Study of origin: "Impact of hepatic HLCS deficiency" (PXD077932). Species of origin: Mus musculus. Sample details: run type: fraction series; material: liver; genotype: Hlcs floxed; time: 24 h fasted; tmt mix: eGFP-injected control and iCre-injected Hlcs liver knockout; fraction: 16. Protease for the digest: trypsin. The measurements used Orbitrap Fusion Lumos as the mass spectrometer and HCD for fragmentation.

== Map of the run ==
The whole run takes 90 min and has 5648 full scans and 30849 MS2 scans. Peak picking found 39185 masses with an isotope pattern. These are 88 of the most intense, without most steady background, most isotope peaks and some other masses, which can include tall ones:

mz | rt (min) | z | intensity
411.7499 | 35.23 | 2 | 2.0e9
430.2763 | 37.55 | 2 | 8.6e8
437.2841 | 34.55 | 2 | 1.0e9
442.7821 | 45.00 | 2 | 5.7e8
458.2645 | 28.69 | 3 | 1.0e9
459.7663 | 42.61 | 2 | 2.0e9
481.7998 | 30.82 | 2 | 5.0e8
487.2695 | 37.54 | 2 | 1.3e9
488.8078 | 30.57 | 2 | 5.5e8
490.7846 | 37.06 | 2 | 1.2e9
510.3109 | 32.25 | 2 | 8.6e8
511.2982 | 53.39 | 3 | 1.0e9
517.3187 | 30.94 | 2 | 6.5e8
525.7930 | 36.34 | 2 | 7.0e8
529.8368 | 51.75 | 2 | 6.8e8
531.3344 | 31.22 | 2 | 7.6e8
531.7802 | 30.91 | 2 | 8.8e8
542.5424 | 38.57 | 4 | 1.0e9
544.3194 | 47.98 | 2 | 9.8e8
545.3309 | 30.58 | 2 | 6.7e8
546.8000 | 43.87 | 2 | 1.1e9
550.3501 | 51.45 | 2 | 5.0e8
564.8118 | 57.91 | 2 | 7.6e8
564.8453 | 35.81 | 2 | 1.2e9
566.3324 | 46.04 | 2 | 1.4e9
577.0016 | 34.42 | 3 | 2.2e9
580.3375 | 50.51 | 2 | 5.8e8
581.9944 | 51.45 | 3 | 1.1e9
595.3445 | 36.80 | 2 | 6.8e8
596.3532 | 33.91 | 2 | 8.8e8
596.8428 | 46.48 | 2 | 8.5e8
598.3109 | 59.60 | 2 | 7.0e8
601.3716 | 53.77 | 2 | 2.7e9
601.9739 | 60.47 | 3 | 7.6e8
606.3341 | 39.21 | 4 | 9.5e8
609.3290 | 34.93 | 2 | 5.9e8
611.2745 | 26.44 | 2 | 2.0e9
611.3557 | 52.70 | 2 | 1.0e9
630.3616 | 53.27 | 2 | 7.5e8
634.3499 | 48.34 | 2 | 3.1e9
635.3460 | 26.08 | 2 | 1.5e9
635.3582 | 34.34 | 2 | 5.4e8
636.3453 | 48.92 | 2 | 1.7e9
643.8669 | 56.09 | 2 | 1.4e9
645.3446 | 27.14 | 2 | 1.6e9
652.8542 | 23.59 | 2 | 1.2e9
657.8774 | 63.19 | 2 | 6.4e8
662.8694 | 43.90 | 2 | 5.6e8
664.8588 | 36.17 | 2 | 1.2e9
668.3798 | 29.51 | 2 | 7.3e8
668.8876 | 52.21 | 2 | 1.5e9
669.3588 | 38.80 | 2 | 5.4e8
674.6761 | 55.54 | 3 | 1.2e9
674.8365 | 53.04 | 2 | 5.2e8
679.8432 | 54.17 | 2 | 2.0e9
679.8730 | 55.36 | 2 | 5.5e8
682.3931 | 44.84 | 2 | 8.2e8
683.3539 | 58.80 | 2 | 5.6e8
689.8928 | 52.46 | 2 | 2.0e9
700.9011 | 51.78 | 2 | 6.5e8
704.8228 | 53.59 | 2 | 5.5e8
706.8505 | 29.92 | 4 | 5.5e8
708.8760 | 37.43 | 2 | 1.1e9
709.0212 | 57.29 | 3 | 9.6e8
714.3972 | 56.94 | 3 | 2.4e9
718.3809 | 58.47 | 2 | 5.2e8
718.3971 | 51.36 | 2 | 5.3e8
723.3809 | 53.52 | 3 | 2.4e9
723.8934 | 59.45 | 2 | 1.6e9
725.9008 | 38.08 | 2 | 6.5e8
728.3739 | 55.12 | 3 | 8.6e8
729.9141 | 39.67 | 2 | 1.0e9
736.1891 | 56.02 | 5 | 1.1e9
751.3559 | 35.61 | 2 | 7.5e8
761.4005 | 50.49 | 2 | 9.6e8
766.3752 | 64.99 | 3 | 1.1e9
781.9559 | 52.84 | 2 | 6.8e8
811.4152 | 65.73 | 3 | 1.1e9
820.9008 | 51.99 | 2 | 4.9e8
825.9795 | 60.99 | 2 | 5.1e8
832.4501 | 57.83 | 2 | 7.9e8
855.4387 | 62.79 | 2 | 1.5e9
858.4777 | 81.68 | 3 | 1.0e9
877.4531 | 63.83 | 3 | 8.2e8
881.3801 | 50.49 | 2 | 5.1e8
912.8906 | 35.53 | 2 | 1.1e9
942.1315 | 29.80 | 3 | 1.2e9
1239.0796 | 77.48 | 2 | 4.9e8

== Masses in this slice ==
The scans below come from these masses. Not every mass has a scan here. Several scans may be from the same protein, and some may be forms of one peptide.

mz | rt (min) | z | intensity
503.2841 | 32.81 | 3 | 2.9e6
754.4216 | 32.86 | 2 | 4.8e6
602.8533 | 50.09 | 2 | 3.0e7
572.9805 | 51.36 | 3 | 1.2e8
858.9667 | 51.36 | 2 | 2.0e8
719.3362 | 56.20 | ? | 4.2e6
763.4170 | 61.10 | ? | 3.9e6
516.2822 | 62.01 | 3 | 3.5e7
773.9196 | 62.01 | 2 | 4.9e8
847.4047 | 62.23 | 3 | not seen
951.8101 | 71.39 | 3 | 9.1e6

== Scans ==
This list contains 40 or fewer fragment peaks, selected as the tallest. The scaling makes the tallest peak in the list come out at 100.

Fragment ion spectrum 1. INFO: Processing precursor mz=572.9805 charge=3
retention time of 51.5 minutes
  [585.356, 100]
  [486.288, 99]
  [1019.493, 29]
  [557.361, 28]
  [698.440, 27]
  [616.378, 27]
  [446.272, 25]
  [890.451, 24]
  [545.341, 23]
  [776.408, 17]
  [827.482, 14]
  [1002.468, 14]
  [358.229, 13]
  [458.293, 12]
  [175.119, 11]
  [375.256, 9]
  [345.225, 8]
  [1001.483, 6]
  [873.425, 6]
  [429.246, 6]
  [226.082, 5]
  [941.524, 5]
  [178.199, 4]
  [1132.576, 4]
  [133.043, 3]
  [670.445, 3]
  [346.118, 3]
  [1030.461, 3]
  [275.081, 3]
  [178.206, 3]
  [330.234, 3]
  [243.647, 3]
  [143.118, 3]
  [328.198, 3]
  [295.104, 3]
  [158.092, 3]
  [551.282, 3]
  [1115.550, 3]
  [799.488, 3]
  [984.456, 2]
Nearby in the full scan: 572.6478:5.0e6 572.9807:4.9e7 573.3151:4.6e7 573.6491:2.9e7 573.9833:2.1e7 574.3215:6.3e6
Interpreted peaks: 133.04 -> C(cam) immonium; 158.09 -> y(1)-NH3; 175.12 -> y(1); 275.08 -> int(NC(+57.02)); 328.20 -> y(3)-NH3; 330.23 -> a(2); 345.23 -> y(3); 346.12 -> int(NC(+57.02)A); 358.23 -> b(2); 429.25 -> y(4)-NH3; 446.27 -> y(4); 458.29 -> a(3); 486.29 -> b(3); 545.34 -> y(5); 557.36 -> a(4); 585.36 -> b(4); 616.38 -> y(6); 670.45 -> a(5); 698.44 -> b(5); 776.41 -> y(7); 799.49 -> a(6); 827.48 -> b(6); 873.43 -> y(8)-NH3; 890.45 -> y(8); 941.52 -> b(7); 1001.48 -> y(9)-H2O; 1002.47 -> y(9)-NH3; 1019.49 -> y(9); 1115.55 -> y(10)-NH3; 1132.58 -> y(10)
Best match: (+229.16)-GAQVIENC(+57.02)AVTGIR
Confidence: 99%
Protein: Sarcosine dehydrogenase, mitochondrial (Sardh, Q99LB7)

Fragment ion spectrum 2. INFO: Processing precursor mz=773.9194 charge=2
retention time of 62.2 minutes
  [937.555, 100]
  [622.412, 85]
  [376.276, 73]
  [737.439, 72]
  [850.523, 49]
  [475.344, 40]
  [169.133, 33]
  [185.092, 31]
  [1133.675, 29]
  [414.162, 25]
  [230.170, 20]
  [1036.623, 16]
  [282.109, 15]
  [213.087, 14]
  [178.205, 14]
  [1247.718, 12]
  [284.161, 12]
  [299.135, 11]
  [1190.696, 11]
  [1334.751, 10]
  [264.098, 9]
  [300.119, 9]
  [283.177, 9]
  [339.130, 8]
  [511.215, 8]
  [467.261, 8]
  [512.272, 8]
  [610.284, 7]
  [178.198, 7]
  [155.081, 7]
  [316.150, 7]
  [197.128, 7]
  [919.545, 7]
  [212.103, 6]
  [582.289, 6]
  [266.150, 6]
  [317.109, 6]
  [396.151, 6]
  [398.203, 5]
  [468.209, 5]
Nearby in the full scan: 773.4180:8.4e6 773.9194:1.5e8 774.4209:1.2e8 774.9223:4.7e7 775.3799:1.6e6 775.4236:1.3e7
Interpreted peaks: 155.08 -> int(GP); 169.13 -> int(PV-CO); 185.09 -> a(2); 197.13 -> int(PV); 212.10 -> int(GGP); 213.09 -> b(2); 230.17 -> cleaved tag; 266.15 -> int(PVS-H2O); 282.11 -> b(3)-H2O; 284.16 -> int(PVS); 299.14 -> int(PSGG); 300.12 -> b(3); 316.15 -> int(SLD); 339.13 -> b(4)-H2O; 376.28 -> y(1); 396.15 -> b(5)-H2O; 414.16 -> b(5); 475.34 -> y(2); 511.22 -> b(6); 512.27 -> int(PVSLD); 582.29 -> a(7); 610.28 -> b(7); 622.41 -> y(3); 737.44 -> y(4); 850.52 -> y(5); 919.55 -> y(6)-H2O; 937.56 -> y(6); 1036.62 -> y(7); 1133.68 -> y(8); 1190.70 -> y(9); 1247.72 -> y(10); 1334.75 -> y(11)
Best match: DPSGGPVSLDFVK(+229.16)
Confidence: 99%
Protein: Sarcosine dehydrogenase, mitochondrial (Sardh, Q99LB7)

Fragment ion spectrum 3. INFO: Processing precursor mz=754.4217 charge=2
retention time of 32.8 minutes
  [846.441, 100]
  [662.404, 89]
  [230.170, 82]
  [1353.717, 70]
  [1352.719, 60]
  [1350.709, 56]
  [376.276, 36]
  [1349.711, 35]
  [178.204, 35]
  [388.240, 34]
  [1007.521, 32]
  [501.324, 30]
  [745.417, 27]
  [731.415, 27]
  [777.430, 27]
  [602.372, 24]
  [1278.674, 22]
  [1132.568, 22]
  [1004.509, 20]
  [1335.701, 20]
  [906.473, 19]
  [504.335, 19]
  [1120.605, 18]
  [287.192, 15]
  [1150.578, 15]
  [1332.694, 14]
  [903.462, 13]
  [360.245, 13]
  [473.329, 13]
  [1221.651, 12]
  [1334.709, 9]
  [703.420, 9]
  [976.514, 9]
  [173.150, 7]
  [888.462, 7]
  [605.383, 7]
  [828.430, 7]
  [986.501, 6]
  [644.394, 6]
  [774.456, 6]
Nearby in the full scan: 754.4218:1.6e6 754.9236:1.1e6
Interpreted peaks: 230.17 -> cleaved tag; 287.19 -> b(1); 360.25 -> a(2); 376.28 -> y(1); 388.24 -> b(2); 473.33 -> a(3); 501.32 -> b(3); 504.34 -> y(2); 602.37 -> b(4); 605.38 -> y(3); 644.39 -> y(4)-H2O; 662.40 -> y(4); 703.42 -> a(5); 731.42 -> b(5); 745.42 -> parent-H2O++; 777.43 -> y(5); 828.43 -> b(6)-H2O; 846.44 -> b(6); 888.46 -> y(6)-H2O; 903.46 -> b(7); 906.47 -> y(6); 976.51 -> a(8); 986.50 -> b(8)-H2O; 1004.51 -> b(8); 1007.52 -> y(7); 1120.61 -> y(8); 1132.57 -> b(9); 1221.65 -> y(9)
Best match: (+229.16)-GTLTEDGTQK(+229.16)
Confidence: 99%
Protein: Coagulation factor V (F5, O88783)

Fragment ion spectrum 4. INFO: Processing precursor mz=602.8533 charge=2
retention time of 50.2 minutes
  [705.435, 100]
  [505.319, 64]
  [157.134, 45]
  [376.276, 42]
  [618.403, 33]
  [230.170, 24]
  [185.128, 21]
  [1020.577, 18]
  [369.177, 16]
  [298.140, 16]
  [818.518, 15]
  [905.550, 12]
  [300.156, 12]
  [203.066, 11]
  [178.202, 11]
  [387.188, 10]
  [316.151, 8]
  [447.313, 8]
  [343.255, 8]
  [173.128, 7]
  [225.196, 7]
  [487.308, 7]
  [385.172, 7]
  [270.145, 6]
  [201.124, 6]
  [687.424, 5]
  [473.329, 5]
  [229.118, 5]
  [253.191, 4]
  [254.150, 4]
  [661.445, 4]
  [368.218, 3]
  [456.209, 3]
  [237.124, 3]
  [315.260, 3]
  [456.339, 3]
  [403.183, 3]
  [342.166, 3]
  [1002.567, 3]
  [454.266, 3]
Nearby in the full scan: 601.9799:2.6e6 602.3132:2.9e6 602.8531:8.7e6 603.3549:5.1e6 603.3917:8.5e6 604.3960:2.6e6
Interpreted peaks: 157.13 -> a(2); 173.13 -> int(SL-CO); 185.13 -> b(2); 201.12 -> int(SL); 203.07 -> int(DS); 229.12 -> int(ID); 230.17 -> cleaved tag; 298.14 -> int(IDS-H2O); 300.16 -> b(3); 316.15 -> int(IDS); 369.18 -> b(4)-H2O; 376.28 -> y(1); 387.19 -> b(4); 403.18 -> int(DSLS); 487.31 -> y(2)-H2O; 505.32 -> y(2); 618.40 -> y(3); 687.42 -> y(4)-H2O; 705.44 -> y(4); 818.52 -> y(5); 905.55 -> y(6); 1002.57 -> y(7)-H2O; 1020.58 -> y(7)
Best match: AIDSLSIEK(+229.16)
Confidence: 99%
Protein: Sarcosine dehydrogenase, mitochondrial (Sardh, Q99LB7)

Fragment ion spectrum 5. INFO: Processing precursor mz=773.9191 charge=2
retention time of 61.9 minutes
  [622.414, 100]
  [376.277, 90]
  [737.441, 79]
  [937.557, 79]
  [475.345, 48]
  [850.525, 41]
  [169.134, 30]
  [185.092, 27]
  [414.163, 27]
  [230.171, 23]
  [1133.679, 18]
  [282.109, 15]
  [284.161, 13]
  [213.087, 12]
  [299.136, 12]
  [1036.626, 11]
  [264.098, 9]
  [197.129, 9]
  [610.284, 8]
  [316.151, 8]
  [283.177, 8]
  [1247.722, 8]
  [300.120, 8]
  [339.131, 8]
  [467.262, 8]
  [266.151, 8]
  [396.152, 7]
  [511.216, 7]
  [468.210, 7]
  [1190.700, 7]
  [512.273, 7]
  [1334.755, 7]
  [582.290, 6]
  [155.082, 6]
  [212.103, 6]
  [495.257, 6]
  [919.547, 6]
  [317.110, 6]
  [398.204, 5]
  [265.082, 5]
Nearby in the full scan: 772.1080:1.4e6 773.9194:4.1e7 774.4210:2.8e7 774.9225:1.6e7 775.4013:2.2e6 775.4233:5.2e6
The same precursor as scan 2 and at about the same time. The peaks in common include that scan's y(4), y(5), y(6), y(7), y(8), y(9), y(10) and y(11).
Interpreted peaks: 155.08 -> int(GP); 169.13 -> int(PV-CO); 185.09 -> a(2); 197.13 -> int(PV); 212.10 -> int(GGP); 213.09 -> b(2); 230.17 -> cleaved tag; 266.15 -> int(PVS-H2O); 282.11 -> b(3)-H2O; 284.16 -> int(PVS); 299.14 -> int(PSGG); 300.12 -> b(3); 316.15 -> int(SLD); 339.13 -> b(4)-H2O; 376.28 -> y(1); 396.15 -> b(5)-H2O; 414.16 -> b(5); 475.35 -> y(2); 495.26 -> int(PSGGPV); 511.22 -> b(6); 512.27 -> int(PVSLD); 582.29 -> a(7); 610.28 -> b(7); 622.41 -> y(3); 737.44 -> y(4); 850.53 -> y(5); 919.55 -> y(6)-H2O; 937.56 -> y(6); 1036.63 -> y(7); 1133.68 -> y(8); 1190.70 -> y(9); 1247.72 -> y(10); 1334.76 -> y(11)
Best match: DPSGGPVSLDFVK(+229.16)
Confidence: 99%
Protein: Sarcosine dehydrogenase, mitochondrial (Sardh, Q99LB7)

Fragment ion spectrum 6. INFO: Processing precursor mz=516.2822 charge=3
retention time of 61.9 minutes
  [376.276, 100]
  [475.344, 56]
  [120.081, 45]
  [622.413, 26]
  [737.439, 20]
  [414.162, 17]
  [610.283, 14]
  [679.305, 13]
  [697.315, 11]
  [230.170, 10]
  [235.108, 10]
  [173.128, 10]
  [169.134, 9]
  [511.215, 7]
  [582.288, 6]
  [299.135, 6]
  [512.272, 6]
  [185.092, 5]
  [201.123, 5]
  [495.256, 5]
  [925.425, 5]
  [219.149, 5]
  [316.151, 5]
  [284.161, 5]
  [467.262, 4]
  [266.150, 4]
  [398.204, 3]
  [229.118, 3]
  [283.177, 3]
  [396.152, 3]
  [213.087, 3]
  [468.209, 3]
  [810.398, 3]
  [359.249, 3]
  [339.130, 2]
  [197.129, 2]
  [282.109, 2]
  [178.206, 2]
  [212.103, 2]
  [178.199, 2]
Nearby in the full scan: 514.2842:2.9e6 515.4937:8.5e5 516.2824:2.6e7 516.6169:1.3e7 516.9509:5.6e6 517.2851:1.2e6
Same neutral mass as scan 2, at another charge and at about the same time. Shared peaks include that scan's b(2), b(5), b(6), b(7), y(1), y(2), y(3) and y(4).
Interpreted peaks: 120.08 -> F immonium; 169.13 -> int(PV-CO); 173.13 -> int(SL-CO); 185.09 -> a(2); 197.13 -> int(PV); 201.12 -> int(SL); 212.10 -> int(GGP); 213.09 -> b(2); 229.12 -> int(LD); 230.17 -> cleaved tag; 266.15 -> int(PVS-H2O); 282.11 -> b(3)-H2O; 284.16 -> int(PVS); 299.14 -> int(PSGG); 316.15 -> int(SLD); 339.13 -> b(4)-H2O; 359.25 -> y(1)-NH3; 376.28 -> y(1); 396.15 -> b(5)-H2O; 414.16 -> b(5); 475.34 -> y(2); 495.26 -> int(PSGGPV); 511.22 -> b(6); 512.27 -> int(PVSLD); 582.29 -> a(7); 610.28 -> b(7); 622.41 -> y(3); 679.31 -> b(8)-H2O; 697.32 -> b(8); 737.44 -> y(4); 810.40 -> b(9); 925.43 -> b(10)
Best match: DPSGGPVSLDFVK(+229.16)
Confidence: 99%
Protein: Sarcosine dehydrogenase, mitochondrial (Sardh, Q99LB7)

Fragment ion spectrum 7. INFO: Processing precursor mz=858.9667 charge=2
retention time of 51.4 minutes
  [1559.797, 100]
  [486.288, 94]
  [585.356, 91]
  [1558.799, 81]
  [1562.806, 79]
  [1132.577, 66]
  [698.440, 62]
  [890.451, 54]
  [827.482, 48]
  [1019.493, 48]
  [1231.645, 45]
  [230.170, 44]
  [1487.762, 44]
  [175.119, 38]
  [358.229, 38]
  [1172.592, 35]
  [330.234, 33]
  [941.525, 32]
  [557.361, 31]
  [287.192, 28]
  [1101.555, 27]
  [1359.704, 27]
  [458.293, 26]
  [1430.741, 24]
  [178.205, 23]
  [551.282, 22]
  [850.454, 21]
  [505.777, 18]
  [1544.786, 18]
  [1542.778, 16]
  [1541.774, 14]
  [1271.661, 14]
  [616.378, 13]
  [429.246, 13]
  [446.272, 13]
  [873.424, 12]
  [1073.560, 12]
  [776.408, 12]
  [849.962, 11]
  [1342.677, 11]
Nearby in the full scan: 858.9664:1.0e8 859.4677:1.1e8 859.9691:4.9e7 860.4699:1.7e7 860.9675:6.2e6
Same neutral mass as scan 1, at another charge and at about the same time. The peaks in common include scan 1's b(7), y(1), y(4), y(6), y(7), y(8), y(9) and y(10).
Interpreted peaks: 175.12 -> y(1); 230.17 -> cleaved tag; 287.19 -> b(1); 330.23 -> a(2); 358.23 -> b(2); 429.25 -> y(4)-NH3; 446.27 -> y(4); 458.29 -> a(3); 486.29 -> b(3); 557.36 -> a(4); 585.36 -> b(4); 616.38 -> y(6); 698.44 -> b(5); 776.41 -> y(7); 827.48 -> b(6); 849.96 -> parent-H2O++; 850.45 -> parent-NH3++; 873.42 -> y(8)-NH3; 890.45 -> y(8); 941.53 -> b(7); 1019.49 -> y(9); 1073.56 -> a(8); 1101.56 -> b(8); 1132.58 -> y(10); 1172.59 -> b(9); 1231.65 -> y(11); 1271.66 -> b(10); 1342.68 -> y(12)-NH3; 1359.70 -> y(12); 1430.74 -> y(13)
Best match: (+229.16)-GAQVIENC(+57.02)AVTGIR
Confidence: 99%
Protein: Sarcosine dehydrogenase, mitochondrial (Sardh, Q99LB7)

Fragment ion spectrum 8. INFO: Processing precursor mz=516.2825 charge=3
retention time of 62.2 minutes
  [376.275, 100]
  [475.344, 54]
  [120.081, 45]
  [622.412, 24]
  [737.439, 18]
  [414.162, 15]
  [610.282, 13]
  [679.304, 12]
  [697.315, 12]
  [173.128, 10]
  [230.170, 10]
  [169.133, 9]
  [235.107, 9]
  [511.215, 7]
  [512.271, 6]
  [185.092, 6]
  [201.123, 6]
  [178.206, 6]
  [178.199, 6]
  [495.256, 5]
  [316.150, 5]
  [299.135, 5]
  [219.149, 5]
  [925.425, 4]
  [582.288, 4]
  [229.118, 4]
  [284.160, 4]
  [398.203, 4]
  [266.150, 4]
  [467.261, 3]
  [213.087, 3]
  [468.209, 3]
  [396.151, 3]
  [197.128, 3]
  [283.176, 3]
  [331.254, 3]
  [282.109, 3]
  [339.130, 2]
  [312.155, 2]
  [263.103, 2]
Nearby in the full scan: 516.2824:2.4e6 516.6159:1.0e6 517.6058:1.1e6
Same precursor as scan 6 and at about the same time. The peaks in common include that scan's b(6), b(7), b(8), b(10), y(1), y(2), y(3) and y(4).
Interpreted peaks: 120.08 -> F immonium; 169.13 -> int(PV-CO); 173.13 -> int(SL-CO); 185.09 -> a(2); 197.13 -> int(PV); 201.12 -> int(SL); 213.09 -> b(2); 229.12 -> int(LD); 230.17 -> cleaved tag; 235.11 -> int(DF-CO); 263.10 -> int(DF); 266.15 -> int(PVS-H2O); 282.11 -> b(3)-H2O; 284.16 -> int(PVS); 299.14 -> int(PSGG); 316.15 -> int(SLD); 339.13 -> b(4)-H2O; 376.28 -> y(1); 396.15 -> b(5)-H2O; 414.16 -> b(5); 475.34 -> y(2); 495.26 -> int(PSGGPV); 511.22 -> b(6); 512.27 -> int(PVSLD); 582.29 -> a(7); 610.28 -> b(7); 622.41 -> y(3); 679.30 -> b(8)-H2O; 697.32 -> b(8); 737.44 -> y(4); 925.43 -> b(10)
Best match: DPSGGPVSLDFVK(+229.16)
Confidence: 99%
Protein: Sarcosine dehydrogenase, mitochondrial (Sardh, Q99LB7)

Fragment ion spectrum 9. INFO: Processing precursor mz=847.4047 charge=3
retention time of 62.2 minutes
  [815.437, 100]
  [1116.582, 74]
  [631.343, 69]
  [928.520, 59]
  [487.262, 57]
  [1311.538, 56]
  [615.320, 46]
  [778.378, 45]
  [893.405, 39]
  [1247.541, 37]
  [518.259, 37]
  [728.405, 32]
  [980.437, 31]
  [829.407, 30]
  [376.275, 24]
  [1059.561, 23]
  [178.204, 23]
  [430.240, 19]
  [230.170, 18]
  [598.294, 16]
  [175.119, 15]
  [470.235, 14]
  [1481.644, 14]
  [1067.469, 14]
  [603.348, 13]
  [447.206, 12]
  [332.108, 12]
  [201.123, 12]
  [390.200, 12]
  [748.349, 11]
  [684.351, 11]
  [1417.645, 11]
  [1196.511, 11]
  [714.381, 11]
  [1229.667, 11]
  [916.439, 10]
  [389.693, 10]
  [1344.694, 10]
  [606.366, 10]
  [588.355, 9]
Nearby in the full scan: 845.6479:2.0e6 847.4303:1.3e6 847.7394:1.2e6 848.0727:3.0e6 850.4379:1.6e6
Interpreted peaks: 175.12 -> y(1); 201.12 -> int(LS); 230.17 -> cleaved tag; 332.11 -> int(SED); 390.20 -> b(1); 430.24 -> y(4); 470.24 -> y(5)-NH3; 487.26 -> y(5); 518.26 -> b(2); 598.29 -> y(6)-NH3; 603.35 -> a(3); 615.32 -> y(6); 631.34 -> b(3); 714.38 -> b(4)-CH4SO; 728.41 -> y(7); 778.38 -> b(4); 815.44 -> y(8); 829.41 -> b(5)-CH4SO; 893.41 -> b(5); 916.44 -> b(6)-CH4SO; 928.52 -> y(9); 980.44 -> b(6); 1059.56 -> y(10); 1067.47 -> b(7); 1116.58 -> y(11); 1196.51 -> b(8); 1229.67 -> y(12); 1247.54 -> b(9)-CH4SO; 1311.54 -> b(9); 1344.69 -> y(13); 1417.65 -> b(11)-CH4SO; 1481.64 -> b(11)
Best match: (+229.16)-C(+57.02)QLM(+15.99)DSSEDLGMLSIQGPASR
Confidence: 99%
Protein: Sarcosine dehydrogenase, mitochondrial (Sardh, Q99LB7)

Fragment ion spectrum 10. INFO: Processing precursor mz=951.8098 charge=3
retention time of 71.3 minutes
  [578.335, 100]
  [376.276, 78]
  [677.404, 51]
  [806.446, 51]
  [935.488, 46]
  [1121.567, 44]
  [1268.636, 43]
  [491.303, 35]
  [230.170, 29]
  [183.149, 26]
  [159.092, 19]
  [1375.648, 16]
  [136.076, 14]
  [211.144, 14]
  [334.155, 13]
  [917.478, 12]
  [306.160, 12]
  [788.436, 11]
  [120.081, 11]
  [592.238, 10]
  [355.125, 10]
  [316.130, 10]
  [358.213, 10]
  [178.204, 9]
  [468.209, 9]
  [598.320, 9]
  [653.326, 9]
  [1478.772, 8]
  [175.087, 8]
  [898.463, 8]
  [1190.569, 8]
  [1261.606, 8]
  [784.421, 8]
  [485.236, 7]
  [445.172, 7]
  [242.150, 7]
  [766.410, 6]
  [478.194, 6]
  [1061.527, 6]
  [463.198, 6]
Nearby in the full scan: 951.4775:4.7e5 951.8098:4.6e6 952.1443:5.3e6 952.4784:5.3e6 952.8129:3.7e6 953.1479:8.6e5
Interpreted peaks: 120.08 -> F immonium; 136.08 -> Y immonium; 159.09 -> W immonium; 183.15 -> int(PI-CO); 211.14 -> int(PI); 230.17 -> cleaved tag; 242.15 -> b(2); 306.16 -> int(FW-CO); 316.13 -> int(WE); 334.16 -> int(FW); 358.21 -> int(PIF); 376.28 -> y(1); 445.17 -> int(WEE); 463.20 -> int(FWE); 468.21 -> b(5)-NH3; 478.19 -> int(YEAN); 485.24 -> b(5); 491.30 -> y(2); 578.34 -> y(3); 592.24 -> int(FWEE); 598.32 -> b(6); 677.40 -> y(4); 766.41 -> b(8)-H2O; 784.42 -> b(8); 788.44 -> y(5)-H2O; 806.45 -> y(5); 898.46 -> b(10); 917.48 -> y(6)-H2O; 935.49 -> y(6); 1061.53 -> b(11); 1121.57 -> y(7); 1190.57 -> b(12); 1261.61 -> b(13); 1268.64 -> y(8); 1375.65 -> b(14); 1478.77 -> y(10)
Best match: LQGDALSVGGYEANPIFWEEVSDK(+229.16)
Confidence: 99%
Protein: Sarcosine dehydrogenase, mitochondrial (Sardh, Q99LB7)

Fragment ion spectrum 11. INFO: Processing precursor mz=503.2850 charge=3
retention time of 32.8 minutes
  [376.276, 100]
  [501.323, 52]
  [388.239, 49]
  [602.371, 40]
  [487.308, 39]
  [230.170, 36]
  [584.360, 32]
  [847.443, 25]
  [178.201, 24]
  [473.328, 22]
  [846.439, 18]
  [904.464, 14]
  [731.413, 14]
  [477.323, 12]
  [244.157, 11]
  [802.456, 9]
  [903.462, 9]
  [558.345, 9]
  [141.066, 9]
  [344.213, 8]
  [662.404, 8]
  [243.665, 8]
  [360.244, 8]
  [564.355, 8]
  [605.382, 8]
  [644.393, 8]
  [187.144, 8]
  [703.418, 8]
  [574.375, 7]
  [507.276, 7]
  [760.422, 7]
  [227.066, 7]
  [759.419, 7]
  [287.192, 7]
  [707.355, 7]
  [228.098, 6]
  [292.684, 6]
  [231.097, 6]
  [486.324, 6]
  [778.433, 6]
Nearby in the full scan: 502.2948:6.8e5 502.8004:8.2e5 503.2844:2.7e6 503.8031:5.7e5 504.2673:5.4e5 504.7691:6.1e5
Same neutral mass as scan 3, in a different charge state and at about the same time. Recurring here: scan 3's b(3), b(4), b(5), b(6), b(7), y(1), y(3) and y(4).
Interpreted peaks: 230.17 -> cleaved tag; 231.10 -> int(TE); 244.16 -> y(2)-NH3++; 287.19 -> b(1); 360.24 -> a(2); 376.28 -> y(1); 388.24 -> b(2); 473.33 -> a(3); 486.32 -> y(2)-H2O; 487.31 -> y(2)-NH3; 501.32 -> b(3); 574.38 -> a(4); 584.36 -> b(4)-H2O; 602.37 -> b(4); 605.38 -> y(3); 644.39 -> y(4)-H2O; 662.40 -> y(4); 703.42 -> a(5); 731.41 -> b(5); 759.42 -> y(5)-H2O; 846.44 -> b(6); 903.46 -> b(7)
Best match: (+229.16)-GTLTEDGTQK(+229.16)
Confidence: 99%
Protein: Coagulation factor V (F5, O88783)

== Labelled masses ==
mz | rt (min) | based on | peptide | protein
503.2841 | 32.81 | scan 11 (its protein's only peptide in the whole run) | (+229.16)-GTLTEDGTQK(+229.16) | F5 (rests on one peptide)
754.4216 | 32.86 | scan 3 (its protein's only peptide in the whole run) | (+229.16)-GTLTEDGTQK(+229.16) | F5 (rests on one peptide)
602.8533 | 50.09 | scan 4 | AIDSLSIEK(+229.16) | Sardh
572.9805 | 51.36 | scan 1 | (+229.16)-GAQVIENC(+57.02)AVTGIR | Sardh
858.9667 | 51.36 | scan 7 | (+229.16)-GAQVIENC(+57.02)AVTGIR | Sardh
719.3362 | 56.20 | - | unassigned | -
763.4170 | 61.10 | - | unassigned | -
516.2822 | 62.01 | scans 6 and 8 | DPSGGPVSLDFVK(+229.16) | Sardh
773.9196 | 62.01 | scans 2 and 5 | DPSGGPVSLDFVK(+229.16) | Sardh
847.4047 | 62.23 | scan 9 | (+229.16)-C(+57.02)QLM(+15.99)DSSEDLGMLSIQGPASR | Sardh
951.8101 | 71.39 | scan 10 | LQGDALSVGGYEANPIFWEEVSDK(+229.16) | Sardh

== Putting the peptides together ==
- Scans 1, 2, 4, 5, 6, 7, 8, 9 and 10: 5 peptides of Sarcosine dehydrogenase, mitochondrial (Sardh, Q99LB7). These scans cover residues 229-242, 322-345, 672-692, 768-776 and 873-885 of its 919 residues.